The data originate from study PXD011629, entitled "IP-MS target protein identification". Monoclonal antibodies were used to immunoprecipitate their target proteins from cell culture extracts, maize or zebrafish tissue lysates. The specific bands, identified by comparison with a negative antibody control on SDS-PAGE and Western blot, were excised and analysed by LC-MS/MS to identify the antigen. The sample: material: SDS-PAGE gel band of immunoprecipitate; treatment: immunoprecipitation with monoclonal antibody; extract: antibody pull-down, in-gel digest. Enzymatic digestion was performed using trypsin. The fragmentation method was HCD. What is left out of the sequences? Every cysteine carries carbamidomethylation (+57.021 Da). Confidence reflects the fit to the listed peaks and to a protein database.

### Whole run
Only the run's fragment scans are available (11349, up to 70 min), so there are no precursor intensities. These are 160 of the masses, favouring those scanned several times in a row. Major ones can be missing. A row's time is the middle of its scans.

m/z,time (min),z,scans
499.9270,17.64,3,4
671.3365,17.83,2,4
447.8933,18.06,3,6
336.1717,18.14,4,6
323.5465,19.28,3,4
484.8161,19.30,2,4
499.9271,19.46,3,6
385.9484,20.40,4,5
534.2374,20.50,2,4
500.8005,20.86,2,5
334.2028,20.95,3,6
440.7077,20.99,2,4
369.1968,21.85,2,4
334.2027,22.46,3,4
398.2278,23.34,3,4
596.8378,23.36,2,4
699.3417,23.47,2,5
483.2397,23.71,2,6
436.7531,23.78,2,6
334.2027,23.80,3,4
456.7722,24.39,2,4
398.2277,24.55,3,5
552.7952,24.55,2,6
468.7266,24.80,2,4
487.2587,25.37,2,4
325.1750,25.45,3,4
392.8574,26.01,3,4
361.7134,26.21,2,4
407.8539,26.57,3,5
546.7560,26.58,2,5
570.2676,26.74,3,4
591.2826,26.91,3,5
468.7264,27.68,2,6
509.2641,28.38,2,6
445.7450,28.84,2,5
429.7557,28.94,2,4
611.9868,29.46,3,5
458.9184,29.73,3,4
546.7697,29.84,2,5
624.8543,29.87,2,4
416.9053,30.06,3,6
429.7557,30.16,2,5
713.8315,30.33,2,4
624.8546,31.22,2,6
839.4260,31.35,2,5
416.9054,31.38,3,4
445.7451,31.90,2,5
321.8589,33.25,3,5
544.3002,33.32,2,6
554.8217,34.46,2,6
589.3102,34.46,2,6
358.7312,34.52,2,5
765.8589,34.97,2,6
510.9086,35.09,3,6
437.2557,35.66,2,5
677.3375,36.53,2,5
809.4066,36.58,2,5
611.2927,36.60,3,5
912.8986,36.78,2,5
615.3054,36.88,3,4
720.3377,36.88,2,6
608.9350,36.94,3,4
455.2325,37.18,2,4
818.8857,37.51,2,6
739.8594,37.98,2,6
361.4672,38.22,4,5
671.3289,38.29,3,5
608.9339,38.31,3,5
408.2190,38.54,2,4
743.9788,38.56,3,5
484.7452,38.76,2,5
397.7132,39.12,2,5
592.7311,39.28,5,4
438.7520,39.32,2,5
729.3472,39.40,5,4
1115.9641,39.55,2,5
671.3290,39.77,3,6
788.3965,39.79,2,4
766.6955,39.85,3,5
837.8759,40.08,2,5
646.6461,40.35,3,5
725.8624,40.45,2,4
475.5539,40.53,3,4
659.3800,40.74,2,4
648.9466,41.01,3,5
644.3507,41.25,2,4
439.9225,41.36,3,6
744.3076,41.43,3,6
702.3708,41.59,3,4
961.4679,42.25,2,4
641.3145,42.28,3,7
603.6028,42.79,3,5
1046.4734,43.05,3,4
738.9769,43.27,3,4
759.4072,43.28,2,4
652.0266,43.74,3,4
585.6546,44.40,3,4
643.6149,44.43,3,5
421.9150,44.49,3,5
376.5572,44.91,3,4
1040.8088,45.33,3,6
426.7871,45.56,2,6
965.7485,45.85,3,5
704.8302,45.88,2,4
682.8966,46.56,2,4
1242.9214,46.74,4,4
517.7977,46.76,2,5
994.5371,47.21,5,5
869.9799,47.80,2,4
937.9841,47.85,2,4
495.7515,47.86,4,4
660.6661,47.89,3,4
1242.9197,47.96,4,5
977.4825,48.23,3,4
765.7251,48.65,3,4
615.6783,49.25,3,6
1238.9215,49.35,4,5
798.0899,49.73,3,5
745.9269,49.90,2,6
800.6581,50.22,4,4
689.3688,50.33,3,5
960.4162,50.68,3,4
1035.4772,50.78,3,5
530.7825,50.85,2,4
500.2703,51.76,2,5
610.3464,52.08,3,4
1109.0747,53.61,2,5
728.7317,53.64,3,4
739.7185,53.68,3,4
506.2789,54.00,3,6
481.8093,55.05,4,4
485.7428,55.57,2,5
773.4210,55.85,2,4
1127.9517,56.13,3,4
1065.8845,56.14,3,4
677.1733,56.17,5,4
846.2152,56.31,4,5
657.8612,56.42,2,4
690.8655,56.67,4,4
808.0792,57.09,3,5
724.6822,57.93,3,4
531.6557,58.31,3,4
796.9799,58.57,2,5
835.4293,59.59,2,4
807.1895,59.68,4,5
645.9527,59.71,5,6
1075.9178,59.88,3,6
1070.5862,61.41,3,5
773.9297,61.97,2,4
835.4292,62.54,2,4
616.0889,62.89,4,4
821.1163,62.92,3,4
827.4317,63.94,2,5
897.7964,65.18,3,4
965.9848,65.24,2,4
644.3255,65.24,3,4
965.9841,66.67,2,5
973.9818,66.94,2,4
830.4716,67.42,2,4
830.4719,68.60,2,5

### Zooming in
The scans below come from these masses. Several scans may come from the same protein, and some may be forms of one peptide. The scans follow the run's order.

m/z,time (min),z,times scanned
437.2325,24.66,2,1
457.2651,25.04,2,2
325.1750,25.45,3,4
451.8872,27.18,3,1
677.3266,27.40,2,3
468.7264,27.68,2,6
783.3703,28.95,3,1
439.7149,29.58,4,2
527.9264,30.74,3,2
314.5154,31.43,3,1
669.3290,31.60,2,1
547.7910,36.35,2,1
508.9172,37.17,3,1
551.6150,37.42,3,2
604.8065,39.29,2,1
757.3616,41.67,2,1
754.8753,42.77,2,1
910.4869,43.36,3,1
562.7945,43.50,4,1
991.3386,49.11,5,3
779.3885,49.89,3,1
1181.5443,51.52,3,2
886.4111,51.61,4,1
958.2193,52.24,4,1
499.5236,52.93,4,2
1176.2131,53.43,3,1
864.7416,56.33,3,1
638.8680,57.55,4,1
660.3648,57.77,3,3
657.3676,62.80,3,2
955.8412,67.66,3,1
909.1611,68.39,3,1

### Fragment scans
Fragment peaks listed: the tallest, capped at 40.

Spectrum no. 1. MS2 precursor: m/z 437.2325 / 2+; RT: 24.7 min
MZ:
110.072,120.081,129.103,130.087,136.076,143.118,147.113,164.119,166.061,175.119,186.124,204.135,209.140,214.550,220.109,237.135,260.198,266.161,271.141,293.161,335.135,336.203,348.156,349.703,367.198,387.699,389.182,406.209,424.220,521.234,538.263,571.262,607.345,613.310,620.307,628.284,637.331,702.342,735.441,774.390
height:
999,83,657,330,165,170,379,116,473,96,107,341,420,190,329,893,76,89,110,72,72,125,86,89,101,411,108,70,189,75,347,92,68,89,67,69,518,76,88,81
Labelled peaks:
y1+ 147.11
y2+ 204.14
y3+ 367.20
y4+ 424.22
y5+ 538.26
y6+ 637.33
y7+ 774.39
y7++ 387.70
b2+ 237.14
b3+ 336.20
y1-H2O+ 129.10
y1-NH3+ 130.09
y2-H2O+ 186.12
y4-H2O+ 406.21
y5-NH3+ 521.23
y6-NH3+ 620.31
a2+ 209.14
int. VNG 271.14
int. NGY 335.14
immonium H 110.07
immonium Y 136.08
Potential peptides:
- VHVNGYGK | high, 99%

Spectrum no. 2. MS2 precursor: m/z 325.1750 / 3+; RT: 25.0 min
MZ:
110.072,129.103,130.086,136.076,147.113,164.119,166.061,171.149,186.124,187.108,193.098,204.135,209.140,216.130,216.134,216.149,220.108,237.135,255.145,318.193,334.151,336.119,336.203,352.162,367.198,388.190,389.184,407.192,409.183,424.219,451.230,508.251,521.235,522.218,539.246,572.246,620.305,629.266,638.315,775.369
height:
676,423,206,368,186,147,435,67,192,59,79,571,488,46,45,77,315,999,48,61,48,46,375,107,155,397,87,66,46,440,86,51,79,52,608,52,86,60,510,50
Compared with scan 1, this peptide measures about 100.05 Da heavier. Shared peaks include scan 1's y1+, y2+, y3+ and y4+. Shifted by that mass: scan 1's y5+ to 638.32 (y6+ here).
Labelled peaks:
y1+ 147.11
y2+ 204.14
y3+ 367.20
y4+ 424.22
y5+ 539.25
y6+ 638.32
y7+ 775.37
y7++ 388.19
b3+ 336.20
y1-H2O+ 129.10
y1-NH3+ 130.09
y2-H2O+ 186.12
y2-NH3+ 187.11
y4-NH3+ 407.19
y5-NH3+ 522.22
b3-H2O+ 318.19
a2+ 171.15
int. VH-CO 209.14
int. VH 237.14
int. N[Deamidated]GY 336.12
int. HVN[Deamidated] 352.16
int. HVN[Deamidated]G 409.18
int. VHVN[Deamidated] 451.23
immonium H 110.07
immonium Y 136.08
Potential peptides:
- VVHVN[Deamidated]GYGK | high, 99%

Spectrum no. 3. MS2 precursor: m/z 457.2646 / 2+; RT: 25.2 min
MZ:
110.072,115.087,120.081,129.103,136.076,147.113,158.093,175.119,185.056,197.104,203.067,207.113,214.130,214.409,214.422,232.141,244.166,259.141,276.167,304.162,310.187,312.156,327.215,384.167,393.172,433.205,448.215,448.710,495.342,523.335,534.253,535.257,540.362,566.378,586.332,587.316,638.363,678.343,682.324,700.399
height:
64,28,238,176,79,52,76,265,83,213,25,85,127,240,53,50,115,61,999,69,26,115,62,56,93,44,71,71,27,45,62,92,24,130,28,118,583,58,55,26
Labelled peaks:
y1+ 175.12
y2+ 276.17
y5+ 587.32
y6+ 700.40
b2+ 214.13
b3+ 327.22
b5+ 523.34
b6+ 638.36
y1-NH3+ 158.09
y2-NH3+ 259.14
b2-NH3+ 197.10
b3-NH3+ 310.19
a5+ 495.34
int. PVN[Deamidated] 312.16
Potential peptides:
- GRIPVN[Deamidated]TR | high, 99%

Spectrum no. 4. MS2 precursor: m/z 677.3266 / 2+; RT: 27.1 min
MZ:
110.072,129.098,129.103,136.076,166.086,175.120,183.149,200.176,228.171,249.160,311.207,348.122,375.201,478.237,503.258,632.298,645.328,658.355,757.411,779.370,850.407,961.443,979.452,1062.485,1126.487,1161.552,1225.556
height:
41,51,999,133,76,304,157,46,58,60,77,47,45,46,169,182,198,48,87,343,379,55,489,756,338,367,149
Labelled peaks:
y1+ 175.12
y4+ 503.26
y5+ 632.30
y6+ 779.37
y7+ 850.41
y9+ 1126.49
y10+ 1225.56
b2+ 228.17
b8+ 979.45
y9-CH4SO+ 1062.49
y10-CH4SO+ 1161.55
b3-CH4SO+ 311.21
b6-CH4SO+ 658.36
b8-H2O+ 961.44
a2+ 200.18
p-CH4SO++ 645.33
int. M[Oxidation]EA 348.12
Potential peptides:
- KVM[Oxidation]EAFEQAER | high, 99%

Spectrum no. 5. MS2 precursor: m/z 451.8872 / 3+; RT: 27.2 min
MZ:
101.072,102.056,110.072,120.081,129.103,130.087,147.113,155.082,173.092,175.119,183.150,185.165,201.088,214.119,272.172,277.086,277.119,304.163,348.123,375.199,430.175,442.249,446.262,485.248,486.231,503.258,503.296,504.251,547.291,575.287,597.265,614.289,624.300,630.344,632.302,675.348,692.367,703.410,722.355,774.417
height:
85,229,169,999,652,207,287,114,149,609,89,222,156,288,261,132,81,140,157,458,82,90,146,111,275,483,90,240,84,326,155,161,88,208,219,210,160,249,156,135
Same neutral mass as scan 4, at another charge and at about the same time. Recurring here: that scan's y1+, y4+ and y5+.
Labelled peaks:
y1+ 175.12
y2+ 304.16
y4+ 503.26
y5+ 632.30
b4+ 504.25
b5+ 575.29
b6+ 722.36
y4-H2O+ 485.25
y5-H2O+ 614.29
a5+ 547.29
int. EA-CO 173.09
int. EA 201.09
int. M[Oxidation]E 277.09
int. FE 277.12
int. M[Oxidation]EA 348.12
immonium Q 101.07
immonium E 102.06
immonium F 120.08
Potential peptides:
- KVM[Oxidation]EAFEQAER | high, 99%

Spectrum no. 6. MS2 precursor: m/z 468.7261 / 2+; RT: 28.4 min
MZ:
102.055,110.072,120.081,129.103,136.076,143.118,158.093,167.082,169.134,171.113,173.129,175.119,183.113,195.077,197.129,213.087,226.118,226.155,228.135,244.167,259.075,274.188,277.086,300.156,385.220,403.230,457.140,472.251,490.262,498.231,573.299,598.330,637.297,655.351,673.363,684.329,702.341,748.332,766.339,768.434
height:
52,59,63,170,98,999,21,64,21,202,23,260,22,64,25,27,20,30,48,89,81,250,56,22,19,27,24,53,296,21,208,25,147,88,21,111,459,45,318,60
Labelled peaks:
y1+ 175.12
y2+ 274.19
y3+ 403.23
y4+ 490.26
y5+ 637.30
y6+ 766.34
b2+ 171.11
b3+ 300.16
y1-NH3+ 158.09
y3-H2O+ 385.22
y4-H2O+ 472.25
y5-CH4SO+ 573.30
y6-CH4SO+ 702.34
y6-H2O+ 748.33
a2+ 143.12
int. EM[Oxidation]-H2O 259.08
int. EM[Oxidation] 277.09
immonium E 102.06
Potential peptides:
- GIEM[Oxidation]SEVR | high, 99%

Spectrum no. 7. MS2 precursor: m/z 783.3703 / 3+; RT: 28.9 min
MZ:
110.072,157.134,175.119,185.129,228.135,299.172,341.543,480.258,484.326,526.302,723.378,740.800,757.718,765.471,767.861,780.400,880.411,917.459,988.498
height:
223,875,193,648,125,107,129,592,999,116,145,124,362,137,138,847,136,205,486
Labelled peaks:
y1+ 175.12
y4+ 480.26
y6+ 723.38
y7+ 780.40
y8+ 917.46
y9+ 988.50
b2+ 185.13
b5+ 526.30
a2+ 157.13
int. LN 228.14
immonium H 110.07
Potential peptides:
- ALLNNSHYYHM[Oxidation]AHGKDFASR | fairly high, 90%

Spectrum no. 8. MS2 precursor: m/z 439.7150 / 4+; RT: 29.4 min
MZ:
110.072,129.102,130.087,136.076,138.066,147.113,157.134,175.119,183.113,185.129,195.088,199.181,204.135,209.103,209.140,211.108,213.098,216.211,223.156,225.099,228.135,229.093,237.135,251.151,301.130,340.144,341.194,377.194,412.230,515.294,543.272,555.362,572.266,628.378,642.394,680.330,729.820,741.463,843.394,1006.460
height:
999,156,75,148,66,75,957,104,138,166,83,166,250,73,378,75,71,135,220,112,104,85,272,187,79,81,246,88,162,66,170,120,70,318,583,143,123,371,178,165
Labelled peaks:
y1+ 147.11
y2+ 204.14
y3+ 341.19
y4+ 412.23
y5+ 543.27
y6+ 680.33
y7+ 843.39
y8+ 1006.46
y9++ 572.27
y12++ 729.82
b2+ 185.13
y1-H2O+ 129.10
y1-NH3+ 130.09
a2+ 157.13
int. HG 195.09
int. AH 209.10
int. SH 225.10
int. LN 228.14
int. NN 229.09
int. HY 301.13
int. HMA 340.14
immonium H 110.07
immonium Y 136.08
Potential peptides:
- ALLNNSHYYHMAHGK | high, 99%

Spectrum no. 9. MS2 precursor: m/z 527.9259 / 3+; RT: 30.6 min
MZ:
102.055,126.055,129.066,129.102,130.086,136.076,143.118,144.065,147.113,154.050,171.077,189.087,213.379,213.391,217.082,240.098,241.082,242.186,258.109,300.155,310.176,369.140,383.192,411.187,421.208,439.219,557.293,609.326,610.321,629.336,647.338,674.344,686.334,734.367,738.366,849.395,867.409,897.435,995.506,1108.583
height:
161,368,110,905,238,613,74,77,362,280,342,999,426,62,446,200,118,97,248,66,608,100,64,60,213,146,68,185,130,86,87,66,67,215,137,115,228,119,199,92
Labelled peaks:
y1+ 147.11
y2+ 310.18
y3+ 439.22
y5+ 609.33
y6+ 738.37
y7+ 867.41
y8+ 995.51
y9+ 1108.58
b2+ 217.08
y1-H2O+ 129.10
y1-NH3+ 130.09
y3-H2O+ 421.21
y7-H2O+ 849.40
y11-H2O++ 674.34
a2+ 189.09
int. EQ-H2O 240.10
int. LK 242.19
int. EQ 258.11
int. EGI 300.16
immonium E 102.06
immonium Y 136.08
Potential peptides:
- SEEQLKEEGIEYK | high, 99%

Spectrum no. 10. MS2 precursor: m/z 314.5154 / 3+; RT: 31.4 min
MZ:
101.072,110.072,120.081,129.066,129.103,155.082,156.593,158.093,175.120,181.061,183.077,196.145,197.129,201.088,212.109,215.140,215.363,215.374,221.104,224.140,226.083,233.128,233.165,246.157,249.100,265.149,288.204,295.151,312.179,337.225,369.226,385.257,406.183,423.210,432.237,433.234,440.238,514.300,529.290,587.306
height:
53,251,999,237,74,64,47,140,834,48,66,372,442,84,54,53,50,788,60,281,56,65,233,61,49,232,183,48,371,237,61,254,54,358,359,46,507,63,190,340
Labelled peaks:
y1+ 175.12
y2+ 312.18
y2++ 156.59
y3+ 440.24
y4+ 587.31
y1-NH3+ 158.09
y2-NH3+ 295.15
y3-NH3+ 423.21
y3-NH3++ 212.11
b2-H2O+ 224.14
b3-H2O+ 337.23
a1+ 101.07
immonium H 110.07
immonium F 120.08
Potential peptides:
- QILFQHR | high, 98%

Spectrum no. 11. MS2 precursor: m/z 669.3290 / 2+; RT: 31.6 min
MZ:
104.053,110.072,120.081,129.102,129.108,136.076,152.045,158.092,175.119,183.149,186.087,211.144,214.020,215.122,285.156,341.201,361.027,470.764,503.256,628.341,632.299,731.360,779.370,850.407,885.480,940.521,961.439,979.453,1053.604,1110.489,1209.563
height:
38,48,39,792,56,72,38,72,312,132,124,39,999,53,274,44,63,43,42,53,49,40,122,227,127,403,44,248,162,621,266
Relative to scan 4, this peptide measures about 16.00 Da lighter. Recurring here: scan 4's y1+, y4+, y5+, y6+ and y7+. Moved by the same mass: scan 4's y9+ to 1110.49, y10+ to 1209.56.
Labelled peaks:
y1+ 175.12
y4+ 503.26
y5+ 632.30
y6+ 779.37
y7+ 850.41
y8+ 979.45
y9+ 1110.49
y10+ 1209.56
y1-NH3+ 158.09
y8-H2O+ 961.44
b2-NH3+ 211.14
b3-H2O+ 341.20
immonium M 104.05
immonium F 120.08
Potential peptides:
- KVMEAFEQAER | high, 99%

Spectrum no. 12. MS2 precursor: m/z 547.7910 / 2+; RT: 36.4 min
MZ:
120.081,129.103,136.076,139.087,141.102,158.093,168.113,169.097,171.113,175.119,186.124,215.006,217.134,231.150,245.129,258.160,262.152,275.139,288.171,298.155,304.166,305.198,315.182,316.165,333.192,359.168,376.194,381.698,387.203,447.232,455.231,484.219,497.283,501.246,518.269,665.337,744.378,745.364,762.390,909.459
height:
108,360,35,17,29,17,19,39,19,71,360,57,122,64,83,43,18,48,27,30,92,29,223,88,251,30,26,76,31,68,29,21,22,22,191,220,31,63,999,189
Labelled peaks:
y1+ 175.12
y2+ 262.15
y3+ 376.19
y4+ 447.23
y5+ 518.27
y6+ 665.34
y7+ 762.39
y7++ 381.70
y8+ 909.46
y8++ 455.23
b2+ 186.12
b3+ 333.19
y1-NH3+ 158.09
y3-NH3+ 359.17
y5-NH3+ 501.25
y7-H2O+ 744.38
y7-NH3+ 745.36
b2-H2O+ 168.11
b2-NH3+ 169.10
b3-H2O+ 315.18
b3-NH3+ 316.17
a3+ 305.20
int. FP-CO 217.13
int. FP 245.13
int. PFAA 387.20
immonium F 120.08
Potential peptides:
- GKFPFAANSR | high, 99%

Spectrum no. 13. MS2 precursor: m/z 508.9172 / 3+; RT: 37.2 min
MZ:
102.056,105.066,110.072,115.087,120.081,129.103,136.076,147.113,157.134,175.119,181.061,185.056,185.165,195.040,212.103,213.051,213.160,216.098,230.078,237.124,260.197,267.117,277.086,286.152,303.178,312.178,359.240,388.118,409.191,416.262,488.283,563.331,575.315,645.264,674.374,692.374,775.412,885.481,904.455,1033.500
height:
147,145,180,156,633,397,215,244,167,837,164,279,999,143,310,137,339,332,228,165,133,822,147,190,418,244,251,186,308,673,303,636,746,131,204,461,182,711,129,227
Labelled peaks:
y1+ 175.12
y2+ 303.18
y3+ 416.26
y4+ 563.33
y5+ 692.37
y9+++ 409.19
b2+ 213.16
y2-NH3+ 286.15
y6-CH4SO+ 775.41
y7-CH4SO+ 904.46
y8-CH4SO+ 1033.50
a2+ 185.17
int. SQ 216.10
int. EM[Oxidation] 277.09
immonium E 102.06
immonium F 120.08
Potential peptides:
- LVSQEEM[Oxidation]EFIQR | high, 99%

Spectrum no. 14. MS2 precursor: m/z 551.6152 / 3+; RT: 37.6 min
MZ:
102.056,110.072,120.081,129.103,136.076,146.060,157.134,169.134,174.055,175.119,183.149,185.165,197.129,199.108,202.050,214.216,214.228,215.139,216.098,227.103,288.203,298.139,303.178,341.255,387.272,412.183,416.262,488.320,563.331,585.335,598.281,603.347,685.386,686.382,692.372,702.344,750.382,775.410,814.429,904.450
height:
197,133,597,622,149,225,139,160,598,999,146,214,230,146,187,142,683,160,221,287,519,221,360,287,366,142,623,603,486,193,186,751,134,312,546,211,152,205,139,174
Against scan 13, the neutral mass is about 128.09 Da heavier. Recurring here: scan 13's y1+, y2+, y3+, y4+ and y5+. Moved by the same mass: that scan's b2+ to 341.26 (b3+ here).
Labelled peaks:
y1+ 175.12
y2+ 303.18
y3+ 416.26
y4+ 563.33
y5+ 692.37
b3+ 341.26
b6+ 685.39
b7+ 814.43
y6-CH4SO+ 775.41
y7-CH4SO+ 904.45
immonium E 102.06
immonium F 120.08
Potential peptides:
- KLVSQEEM[Oxidation]EFIQR | high, 99%

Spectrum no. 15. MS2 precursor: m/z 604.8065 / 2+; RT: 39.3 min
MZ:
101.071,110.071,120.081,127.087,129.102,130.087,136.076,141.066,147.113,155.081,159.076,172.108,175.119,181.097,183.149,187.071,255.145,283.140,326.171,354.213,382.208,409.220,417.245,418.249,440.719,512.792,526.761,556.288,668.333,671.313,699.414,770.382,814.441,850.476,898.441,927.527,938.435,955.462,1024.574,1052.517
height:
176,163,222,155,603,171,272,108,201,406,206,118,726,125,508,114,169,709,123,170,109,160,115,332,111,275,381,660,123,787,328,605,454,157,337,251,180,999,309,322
Labelled peaks:
y1+ 175.12
y3+ 409.22
y4+ 556.29
y5+ 671.31
y6+ 770.38
y7+ 898.44
y8+ 955.46
y9+ 1052.52
y9++ 526.76
y7-H2O++ 440.72
y8-NH3+ 938.44
a2+ 129.10
int. PG-CO 127.09
int. PG 155.08
int. PGQ 283.14
int. VPGQ 382.21
immonium Q 101.07
immonium F 120.08
immonium Y 136.08
Potential peptides:
- GVPGQVDFYAR | high, 99%

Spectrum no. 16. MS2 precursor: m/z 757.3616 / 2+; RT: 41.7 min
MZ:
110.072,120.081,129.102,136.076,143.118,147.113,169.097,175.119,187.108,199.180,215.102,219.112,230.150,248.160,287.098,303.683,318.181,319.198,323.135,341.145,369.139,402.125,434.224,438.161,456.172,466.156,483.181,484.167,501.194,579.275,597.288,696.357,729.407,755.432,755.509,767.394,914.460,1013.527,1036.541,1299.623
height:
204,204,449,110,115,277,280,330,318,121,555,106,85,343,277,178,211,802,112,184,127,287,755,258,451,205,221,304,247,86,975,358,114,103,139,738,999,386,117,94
Labelled peaks:
y1+ 147.11
y2+ 248.16
y3+ 319.20
y4+ 434.22
y5+ 597.29
y6+ 696.36
y7+ 767.39
y8+ 914.46
y9+ 1013.53
y12+ 1299.62
b2+ 215.10
b5+ 501.19
y1-H2O+ 129.10
y2-H2O+ 230.15
y5-H2O+ 579.28
b4-NH3+ 369.14
b5-H2O+ 483.18
b5-NH3+ 484.17
a2+ 187.11
int. FA 219.11
int. DGN 287.10
int. VFA 318.18
int. DGND 402.13
immonium F 120.08
immonium Y 136.08
Potential peptides:
- VDGNDVFAVYN[Deamidated]ATK | high, 99%

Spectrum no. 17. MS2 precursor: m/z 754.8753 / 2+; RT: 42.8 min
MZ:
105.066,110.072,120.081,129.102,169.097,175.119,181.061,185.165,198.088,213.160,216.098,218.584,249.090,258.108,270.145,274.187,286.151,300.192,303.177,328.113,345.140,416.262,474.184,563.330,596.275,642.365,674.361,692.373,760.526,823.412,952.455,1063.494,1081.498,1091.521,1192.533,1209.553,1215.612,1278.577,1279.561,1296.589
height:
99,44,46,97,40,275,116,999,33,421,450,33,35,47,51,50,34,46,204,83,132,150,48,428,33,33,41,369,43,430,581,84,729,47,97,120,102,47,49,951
Against scan 13, the neutral mass is about 15.99 Da lighter. Recurring here: that scan's b2+, y1+, y2+, y3+, y4+ and y5+.
Labelled peaks:
y1+ 175.12
y2+ 303.18
y3+ 416.26
y4+ 563.33
y5+ 692.37
y6+ 823.41
y7+ 952.46
y8+ 1081.50
y9+ 1209.55
y10+ 1296.59
b2+ 213.16
b3+ 300.19
y2-NH3+ 286.15
y5-H2O+ 674.36
y8-H2O+ 1063.49
y9-NH3+ 1192.53
y9-H2O++ 596.28
y10-H2O+ 1278.58
y10-NH3+ 1279.56
a2+ 185.17
int. SQ-H2O 198.09
int. SQ 216.10
int. QE 258.11
int. SQE 345.14
int. SQEE 474.18
immonium F 120.08
Potential peptides:
- LVSQEEMEFIQR | high, 99%

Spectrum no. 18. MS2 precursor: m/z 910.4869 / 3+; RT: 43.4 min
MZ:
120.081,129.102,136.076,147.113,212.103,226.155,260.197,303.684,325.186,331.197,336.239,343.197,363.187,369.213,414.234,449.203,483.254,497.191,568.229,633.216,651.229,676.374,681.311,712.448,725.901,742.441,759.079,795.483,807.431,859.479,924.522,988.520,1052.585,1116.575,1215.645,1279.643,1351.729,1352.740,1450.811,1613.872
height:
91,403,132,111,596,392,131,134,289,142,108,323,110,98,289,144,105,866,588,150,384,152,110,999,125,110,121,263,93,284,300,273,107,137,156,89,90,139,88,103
Labelled peaks:
y1+ 147.11
y6+ 712.45
y7+ 859.48
y8+ 988.52
y9+ 1116.58
y10+ 1279.64
b2+ 226.16
b12+ 1351.73
b12++ 676.37
b13+ 1450.81
b13++ 725.90
b14+ 1613.87
b14++ 807.43
y1-H2O+ 129.10
y7-CH4SO+ 795.48
y8-CH4SO+ 924.52
y9-CH4SO+ 1052.59
y10-CH4SO+ 1215.65
b3-H2O+ 336.24
int. PNL 325.19
int. FSDV 449.20
immonium F 120.08
immonium Y 136.08
b12+ iso1 1352.74
Potential peptides:
- KPKPNPNLLFSDVYQEM[Oxidation]PAQLRK | fairly high, 90%

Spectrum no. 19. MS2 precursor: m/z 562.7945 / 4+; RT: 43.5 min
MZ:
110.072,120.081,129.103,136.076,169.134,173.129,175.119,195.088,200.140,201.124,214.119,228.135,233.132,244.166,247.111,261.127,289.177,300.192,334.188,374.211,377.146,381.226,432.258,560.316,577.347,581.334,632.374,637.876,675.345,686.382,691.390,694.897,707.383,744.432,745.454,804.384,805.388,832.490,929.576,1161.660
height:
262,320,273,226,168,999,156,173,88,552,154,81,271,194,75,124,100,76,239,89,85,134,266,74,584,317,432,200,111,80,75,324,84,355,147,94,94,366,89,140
Labelled peaks:
y2+ 244.17
y3+ 381.23
y5+ 577.35
y5++ 289.18
y6+ 691.39
b2+ 261.13
b3+ 374.21
y1-H2O+ 129.10
y5-NH3+ 560.32
a2+ 233.13
int. PVH 334.19
int. FGGD 377.15
immonium H 110.07
immonium F 120.08
Potential peptides:
- M[Oxidation]LINQHTLLFGGDTNPVHPK | fairly high, 90%
Probably co-isolated: SLVNLGGSKSISISVAR [z=3] - y1+ 175.12, b2+ 201.12, b3+ 300.19, y4+ 432.26, y6+ 632.37, y7+ 745.45, y8+ 832.49, y12+ 1161.66

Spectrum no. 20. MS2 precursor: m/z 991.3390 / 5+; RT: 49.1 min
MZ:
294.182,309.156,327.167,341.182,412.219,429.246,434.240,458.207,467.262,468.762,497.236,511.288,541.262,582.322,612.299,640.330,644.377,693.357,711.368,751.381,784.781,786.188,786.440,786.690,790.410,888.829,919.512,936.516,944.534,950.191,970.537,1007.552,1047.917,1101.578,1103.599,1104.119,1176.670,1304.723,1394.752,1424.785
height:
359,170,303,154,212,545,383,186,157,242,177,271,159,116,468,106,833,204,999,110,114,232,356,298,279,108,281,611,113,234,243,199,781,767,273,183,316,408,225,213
Labelled peaks: none made
Potential peptides: no reliable match

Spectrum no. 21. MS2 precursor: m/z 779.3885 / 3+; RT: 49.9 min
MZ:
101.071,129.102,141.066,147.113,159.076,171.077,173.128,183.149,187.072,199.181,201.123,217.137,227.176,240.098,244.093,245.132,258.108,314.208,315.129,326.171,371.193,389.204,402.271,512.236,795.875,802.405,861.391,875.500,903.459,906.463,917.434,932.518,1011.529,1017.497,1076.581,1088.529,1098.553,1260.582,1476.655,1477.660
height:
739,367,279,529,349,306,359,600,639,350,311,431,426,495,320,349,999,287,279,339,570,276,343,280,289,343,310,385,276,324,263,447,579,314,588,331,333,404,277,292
Labelled peaks: none made
Potential peptides: not identified

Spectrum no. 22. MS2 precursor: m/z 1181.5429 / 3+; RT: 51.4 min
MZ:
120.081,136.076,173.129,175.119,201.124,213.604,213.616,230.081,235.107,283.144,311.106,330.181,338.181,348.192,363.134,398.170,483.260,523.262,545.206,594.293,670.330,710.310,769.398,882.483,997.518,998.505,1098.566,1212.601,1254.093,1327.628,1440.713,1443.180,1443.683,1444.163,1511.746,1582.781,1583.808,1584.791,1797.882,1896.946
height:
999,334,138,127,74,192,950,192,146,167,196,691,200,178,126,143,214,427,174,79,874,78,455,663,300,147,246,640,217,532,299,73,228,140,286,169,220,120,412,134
Labelled peaks:
y1+ 175.12
y2+ 338.18
y4+ 523.26
y5+ 670.33
y6+ 769.40
y7+ 882.48
y8+ 997.52
y9+ 1098.57
y10+ 1212.60
y11+ 1327.63
y12+ 1440.71
y13+ 1511.75
y14+ 1582.78
y17+ 1797.88
y18+ 1896.95
y24++ 1254.09
y27++ 1443.18
b2+ 201.12
b3+ 348.19
b3-H2O+ 330.18
b5-CH4SO+ 594.29
a2+ 173.13
int. SF 235.11
int. YM[Oxidation] 311.11
int. M[Oxidation]TN 363.13
int. SFY 398.17
int. SFYM[Oxidation] 545.21
immonium F 120.08
immonium Y 136.08
y27++ iso1 1443.68
Potential peptides:
- ISFYM[Oxidation]TNYGEEGTHVGSAAALDNTDLVFGQYR | high, 99%

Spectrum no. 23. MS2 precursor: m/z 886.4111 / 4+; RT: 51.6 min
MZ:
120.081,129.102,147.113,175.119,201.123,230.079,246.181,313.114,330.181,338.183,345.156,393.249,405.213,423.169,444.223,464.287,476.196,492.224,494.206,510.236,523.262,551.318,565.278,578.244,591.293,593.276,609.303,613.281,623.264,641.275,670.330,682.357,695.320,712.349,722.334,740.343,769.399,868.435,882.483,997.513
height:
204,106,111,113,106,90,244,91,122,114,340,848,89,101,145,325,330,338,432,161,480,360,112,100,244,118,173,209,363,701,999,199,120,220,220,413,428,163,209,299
The same neutral mass as scan 22, at another charge and at about the same time. Shared peaks include scan 22's b2+, y1+, y2+, y4+, y5+, y6+, y7+ and y8+.
Labelled peaks:
y1+ 175.12
y2+ 338.18
y4+ 523.26
y5+ 670.33
y6+ 769.40
y7+ 882.48
y8+ 997.51
y20+++ 712.35
b2+ 201.12
b3-H2O+ 330.18
immonium F 120.08
Potential peptides:
- ISFYM[Oxidation]TNYGEEGTHVGSAAALDNTDLVFGQYR | fairly high, 90%

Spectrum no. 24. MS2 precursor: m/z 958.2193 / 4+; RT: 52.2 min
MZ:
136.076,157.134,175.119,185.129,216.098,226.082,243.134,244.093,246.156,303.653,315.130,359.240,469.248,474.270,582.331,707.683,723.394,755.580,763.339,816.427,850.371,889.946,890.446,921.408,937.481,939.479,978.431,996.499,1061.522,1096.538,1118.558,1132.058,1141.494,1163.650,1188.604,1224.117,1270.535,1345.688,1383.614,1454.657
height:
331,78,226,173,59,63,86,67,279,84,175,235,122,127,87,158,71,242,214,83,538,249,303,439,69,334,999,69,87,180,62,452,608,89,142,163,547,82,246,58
Labelled peaks:
y1+ 175.12
y2+ 246.16
y3+ 359.24
y4+ 474.27
y6+ 763.34
y7+ 850.37
y8+ 921.41
y9+ 978.43
y10+ 1141.49
y11+ 1270.54
y12+ 1383.61
y13+ 1454.66
b9+ 937.48
b9++ 469.25
b11+ 1163.65
b11++ 582.33
b15++ 723.39
b17++ 816.43
b18++ 889.95
b19++ 939.48
b20++ 996.50
b21+++ 707.68
b22++ 1096.54
b23++ 1132.06
b24++ 1188.60
b25++ 1224.12
int. AL-CO 157.13
int. AL 185.13
int. GAS 216.10
int. NE-H2O 226.08
int. LE 243.13
int. NE 244.09
int. NEA 315.13
immonium Y 136.08
b18++ iso1 890.45
Potential peptides:
- STDRVLGAHILGPGAGEM[Oxidation]VNEAALALEYGASCEDIAR | high, 99%

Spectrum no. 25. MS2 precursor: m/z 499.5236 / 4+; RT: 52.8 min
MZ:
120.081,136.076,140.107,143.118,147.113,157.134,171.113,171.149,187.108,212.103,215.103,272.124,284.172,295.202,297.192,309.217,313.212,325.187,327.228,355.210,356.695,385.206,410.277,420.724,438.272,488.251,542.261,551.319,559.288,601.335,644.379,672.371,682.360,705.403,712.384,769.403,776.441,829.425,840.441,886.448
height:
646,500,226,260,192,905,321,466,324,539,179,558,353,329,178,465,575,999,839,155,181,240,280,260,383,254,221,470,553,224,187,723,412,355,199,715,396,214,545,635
Labelled peaks:
y1+ 147.11
y2+ 284.17
y3+ 355.21
y6+ 712.38
y6++ 356.70
y7+ 769.40
y7++ 385.21
y8+ 840.44
y8++ 420.72
b3+ 325.19
b4+ 438.27
b5+ 601.34
b6+ 672.37
y7-CH4SO+ 705.40
y8-CH4SO+ 776.44
a3+ 297.19
a4+ 410.28
a6+ 644.38
int. GDV 272.12
int. PNIY 488.25
int. PNIYA 559.29
immonium Y 136.08
Potential peptides:
- IPNIYAIGDVVAGPM[Oxidation]LAHK | high, 99%
Probably co-isolated: LGFMSAFVK [z=2] - b2+ 171.11, y5+ 551.32, y6+ 682.36, y7+ 829.43, y8+ 886.45

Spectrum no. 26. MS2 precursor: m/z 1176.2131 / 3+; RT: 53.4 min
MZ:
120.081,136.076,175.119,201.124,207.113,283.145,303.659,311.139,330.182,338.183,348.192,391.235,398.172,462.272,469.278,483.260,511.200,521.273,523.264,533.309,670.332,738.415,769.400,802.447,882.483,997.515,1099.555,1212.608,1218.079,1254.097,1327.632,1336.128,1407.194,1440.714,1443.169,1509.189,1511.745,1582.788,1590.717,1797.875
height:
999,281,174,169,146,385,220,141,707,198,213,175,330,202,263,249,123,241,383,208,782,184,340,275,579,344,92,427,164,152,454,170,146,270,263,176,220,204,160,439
Against scan 22, the neutral mass is about 15.99 Da lighter. Recurring here: scan 22's y10+, y11+, y12+, y13+, y14+, y17+, y24++ and y27++.
Labelled peaks:
y1+ 175.12
y2+ 338.18
y4+ 523.26
y5+ 670.33
y6+ 769.40
y7+ 882.48
y8+ 997.52
y10+ 1212.61
y11+ 1327.63
y12+ 1440.71
y13+ 1511.75
y14+ 1582.79
y17+ 1797.88
y24++ 1254.10
y27++ 1443.17
b2+ 201.12
b3+ 348.19
b3-H2O+ 330.18
int. FY-CO 283.15
int. FY 311.14
int. SFY 398.17
immonium F 120.08
immonium Y 136.08
Potential peptides:
- ISFYMTNYGEEGTHVGSAAALDNTDLVFGQYR | high, 99%

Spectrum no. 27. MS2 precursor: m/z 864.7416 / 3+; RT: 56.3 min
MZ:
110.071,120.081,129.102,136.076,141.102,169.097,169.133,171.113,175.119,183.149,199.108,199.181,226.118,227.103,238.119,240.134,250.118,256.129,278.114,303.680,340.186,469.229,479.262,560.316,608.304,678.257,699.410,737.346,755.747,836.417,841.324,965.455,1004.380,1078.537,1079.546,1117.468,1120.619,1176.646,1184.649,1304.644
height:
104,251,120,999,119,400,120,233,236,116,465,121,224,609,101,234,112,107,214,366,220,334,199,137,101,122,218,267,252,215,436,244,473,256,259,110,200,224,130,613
Labelled peaks:
y4+ 479.26
y4++ 240.13
y5+ 608.30
y6+ 737.35
y7+ 836.42
y8+ 965.46
y9+ 1078.54
y11+ 1304.64
b5+ 678.26
b6+ 841.32
b7+ 1004.38
b8+ 1117.47
y1-H2O+ 129.10
int. AP-CO 141.10
int. AP 169.10
int. VA 171.11
int. PE-CO 199.11
int. PE 227.10
int. PEL 340.19
int. PELE 469.23
immonium F 120.08
immonium Y 136.08
y9+ iso1 1079.55
Potential peptides:
- M[Oxidation]LCEQYYLVAPELEVEEFNAK isolated at M+1 | high, 99%

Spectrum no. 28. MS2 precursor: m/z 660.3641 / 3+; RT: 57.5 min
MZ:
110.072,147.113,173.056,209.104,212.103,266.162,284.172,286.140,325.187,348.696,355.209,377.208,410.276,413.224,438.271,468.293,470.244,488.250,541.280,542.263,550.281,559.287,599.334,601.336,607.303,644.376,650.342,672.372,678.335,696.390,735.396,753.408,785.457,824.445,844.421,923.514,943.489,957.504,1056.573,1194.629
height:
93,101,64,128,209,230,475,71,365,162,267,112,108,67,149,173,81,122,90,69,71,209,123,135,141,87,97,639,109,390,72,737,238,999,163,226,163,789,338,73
Against scan 25, this peptide measures about 15.99 Da lighter. Recurring here: that scan's b3+, b4+, b5+, b6+, y1+, y2+ and y3+. Moved by the same mass, divided by the ion's charge: that scan's y6+ to 696.39, y6++ to 348.70, y7+ to 753.41, y7++ to 377.21, y8+ to 824.45.
Labelled peaks:
y1+ 147.11
y2+ 284.17
y3+ 355.21
y4+ 468.29
y5+ 599.33
y6+ 696.39
y6++ 348.70
y7+ 753.41
y7++ 377.21
y8+ 824.45
y9+ 923.51
y12+ 1194.63
b3+ 325.19
b4+ 438.27
b5+ 601.34
b6+ 672.37
b7+ 785.46
b9+ 957.50
b10+ 1056.57
y2-H2O+ 266.16
a4+ 410.28
a6+ 644.38
int. GD 173.06
int. AH 209.10
int. PN 212.10
int. IGD 286.14
int. PMLA 413.22
int. PNIY 488.25
int. PMLAH 550.28
int. PNIYA 559.29
immonium H 110.07
Potential peptides:
- IPNIYAIGDVVAGPMLAHK | fairly high, 90%
- PINIYAIGDVVAGPMLAHK | very low, 10%
These differ by one swap of neighbours.

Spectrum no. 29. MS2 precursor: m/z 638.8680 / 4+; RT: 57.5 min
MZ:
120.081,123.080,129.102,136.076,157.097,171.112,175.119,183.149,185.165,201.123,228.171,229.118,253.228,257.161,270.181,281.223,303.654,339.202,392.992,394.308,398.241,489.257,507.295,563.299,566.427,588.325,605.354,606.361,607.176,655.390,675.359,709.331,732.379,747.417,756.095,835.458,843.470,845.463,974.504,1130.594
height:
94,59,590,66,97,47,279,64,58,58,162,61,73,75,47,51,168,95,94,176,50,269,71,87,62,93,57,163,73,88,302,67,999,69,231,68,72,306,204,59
Labelled peaks:
y1+ 175.12
y3+ 489.26
y4+ 588.33
y5+ 675.36
y6+ 732.38
y7+ 845.46
y8+ 974.50
y10+ 1130.59
b2+ 228.17
b12++ 605.35
int. GV-CO 129.10
int. GV 157.10
int. IG 171.11
int. VE-CO 201.12
int. VE 229.12
int. VIG 270.18
Potential peptides:
- KVPEKMVVIGAGVIGVELGSVWQR isolated at M+1 | fairly high, 90%

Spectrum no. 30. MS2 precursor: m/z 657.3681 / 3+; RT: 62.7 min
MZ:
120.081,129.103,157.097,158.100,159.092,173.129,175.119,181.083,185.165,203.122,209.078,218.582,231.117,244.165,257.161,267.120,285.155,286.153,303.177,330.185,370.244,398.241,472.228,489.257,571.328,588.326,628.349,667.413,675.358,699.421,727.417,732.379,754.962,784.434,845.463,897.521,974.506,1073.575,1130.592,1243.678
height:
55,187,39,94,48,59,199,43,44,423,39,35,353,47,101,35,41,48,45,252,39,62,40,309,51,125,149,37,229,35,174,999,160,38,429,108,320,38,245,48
Labelled peaks:
y1+ 175.12
y2+ 303.18
y3+ 489.26
y4+ 588.33
y5+ 675.36
y6+ 732.38
y7+ 845.46
y8+ 974.51
y9+ 1073.58
y10+ 1130.59
y11+ 1243.68
b2+ 231.12
b3+ 330.19
b6+ 571.33
b7+ 628.35
b8+ 727.42
b10+ 897.52
y2-NH3+ 286.15
y3-NH3+ 472.23
a2+ 203.12
a8+ 699.42
int. GV-CO 129.10
int. GV 157.10
int. GAGV 285.16
immonium W 159.09
Potential peptides:
- MVVIGAGVIGVELGSVWQR | high, 99%

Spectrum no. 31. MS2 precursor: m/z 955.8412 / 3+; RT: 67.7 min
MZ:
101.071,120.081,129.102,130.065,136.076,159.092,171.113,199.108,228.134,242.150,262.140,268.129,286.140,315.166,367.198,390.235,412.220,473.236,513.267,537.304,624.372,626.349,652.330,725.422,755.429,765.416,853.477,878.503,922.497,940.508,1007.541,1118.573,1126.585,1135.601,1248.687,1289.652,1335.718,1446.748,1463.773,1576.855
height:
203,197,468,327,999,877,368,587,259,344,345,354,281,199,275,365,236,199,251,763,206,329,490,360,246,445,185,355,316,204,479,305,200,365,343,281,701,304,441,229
Labelled peaks:
y2+ 262.14
y3+ 390.24
y4+ 537.30
y5+ 652.33
y6+ 765.42
y7+ 878.50
y8+ 1007.54
y9+ 1135.60
y10+ 1248.69
y11+ 1335.72
y12+ 1463.77
y13+ 1576.86
b2+ 199.11
b3+ 286.14
b5+ 513.27
b6+ 626.35
b7+ 725.42
b8+ 853.48
b9+ 940.51
b10+ 1126.59
b11+ 1289.65
y1-H2O+ 129.10
y9-NH3+ 1118.57
y12-NH3+ 1446.75
b3-H2O+ 268.13
b4-H2O+ 367.20
b9-H2O+ 922.50
a2+ 171.11
int. VQ 228.13
int. QL 242.15
int. SVQ 315.17
int. PSVQ 412.22
int. PSVQLV 624.37
immonium Q 101.07
immonium F 120.08
immonium Y 136.08
immonium W 159.09
Potential peptides:
- TPSVQLVQSWYIQSLQELLDFKDK | high, 98%

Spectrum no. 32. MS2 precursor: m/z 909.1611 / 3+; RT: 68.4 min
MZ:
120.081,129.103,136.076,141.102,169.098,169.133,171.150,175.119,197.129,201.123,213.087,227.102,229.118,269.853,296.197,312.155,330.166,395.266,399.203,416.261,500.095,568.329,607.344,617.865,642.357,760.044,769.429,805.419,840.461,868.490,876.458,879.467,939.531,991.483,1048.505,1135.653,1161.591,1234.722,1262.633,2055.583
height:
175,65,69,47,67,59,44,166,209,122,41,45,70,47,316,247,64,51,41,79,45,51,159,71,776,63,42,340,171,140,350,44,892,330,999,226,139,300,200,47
Labelled peaks: none made
Potential peptides: unknown

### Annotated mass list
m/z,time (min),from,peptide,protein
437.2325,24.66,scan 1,VHVNGYGK,DLD
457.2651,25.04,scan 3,GRIPVN[Deamidated]TR,DLD
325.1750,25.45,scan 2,VVHVN[Deamidated]GYGK,DLD
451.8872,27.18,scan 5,KVM[Oxidation]EAFEQAER,BCKDHA
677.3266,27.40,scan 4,KVM[Oxidation]EAFEQAER,BCKDHA
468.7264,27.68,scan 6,GIEM[Oxidation]SEVR,DLD
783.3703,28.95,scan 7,ALLNNSHYYHM[Oxidation]AHGKDFASR,DLD
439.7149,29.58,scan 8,ALLNNSHYYHMAHGK,DLD
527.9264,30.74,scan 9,SEEQLKEEGIEYK,DLD
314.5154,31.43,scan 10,QILFQHR,UFL1
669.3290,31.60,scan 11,KVMEAFEQAER,BCKDHA
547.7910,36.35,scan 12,GKFPFAANSR,DLD
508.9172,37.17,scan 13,LVSQEEM[Oxidation]EFIQR,KGD4
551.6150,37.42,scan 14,KLVSQEEM[Oxidation]EFIQR,KGD4
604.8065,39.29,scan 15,GVPGQVDFYAR,PDK1
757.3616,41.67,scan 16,VDGNDVFAVYN[Deamidated]ATK,BCKDHA
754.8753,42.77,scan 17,LVSQEEMEFIQR,KGD4
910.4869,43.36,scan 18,KPKPNPNLLFSDVYQEM[Oxidation]PAQLRK,BCKDHA
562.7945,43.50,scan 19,M[Oxidation]LINQHTLLFGGDTNPVHPK,PDK3
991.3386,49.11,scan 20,not assigned,-
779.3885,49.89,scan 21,not assigned,-
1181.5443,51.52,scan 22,ISFYM[Oxidation]TNYGEEGTHVGSAAALDNTDLVFGQYR,BCKDHA
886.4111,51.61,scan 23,ISFYM[Oxidation]TNYGEEGTHVGSAAALDNTDLVFGQYR,BCKDHA
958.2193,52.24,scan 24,STDRVLGAHILGPGAGEM[Oxidation]VNEAALALEYGASCEDIAR,DLD
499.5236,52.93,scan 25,IPNIYAIGDVVAGPM[Oxidation]LAHK,DLD
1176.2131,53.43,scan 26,ISFYMTNYGEEGTHVGSAAALDNTDLVFGQYR,BCKDHA
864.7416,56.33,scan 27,M[Oxidation]LCEQYYLVAPELEVEEFNAK isolated at M+1,PDK3
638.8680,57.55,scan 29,KVPEKMVVIGAGVIGVELGSVWQR isolated at M+1,DLD
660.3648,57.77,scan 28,IPNIYAIGDVVAGPMLAHK,DLD
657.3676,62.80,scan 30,MVVIGAGVIGVELGSVWQR,DLD
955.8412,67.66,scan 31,TPSVQLVQSWYIQSLQELLDFKDK,PDK1
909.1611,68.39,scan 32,not assigned,-

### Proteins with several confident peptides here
- Scans 1, 2, 3, 6, 7, 8, 9, 12, 24, 25, 28, 29 and 30: 12 peptides of Dihydrolipoyl dehydrogenase, mitochondrial (DLD, P09622, Homo sapiens). These scans cover residues 90-117, 147-155, 211-234, 335-342, 347-365, 405-417, 419-428 and 446-482 of its 509 residues.
- Scans 4, 5, 11, 16, 18, 22, 23 and 26: 4 peptides of 2-oxoisovalerate dehydrogenase subunit alpha, mitochondrial (BCKDHA, P12694, Homo sapiens). These scans cover residues 128-159, 298-311 and 389-422 of its 445 residues.
- Scans 13, 14 and 17: 2 peptides of Alpha-ketoglutarate dehydrogenase component 4 (KGD4, P82909, Homo sapiens). These scans cover residues 87-99 of its 103 residues.
- Scans 15 and 31: 2 peptides of [Pyruvate dehydrogenase (acetyl-transferring)] kinase isozyme 1, mitochondrial (PDK1, Q15118, Homo sapiens). These scans cover residues 41-51 and 104-127 of its 436 residues.
- Scans 19 and 27: 2 peptides of [Pyruvate dehydrogenase (acetyl-transferring)] kinase isozyme 3, mitochondrial (PDK3, Q15120, Homo sapiens). These scans cover residues 163-182 and 206-226 of its 406 residues.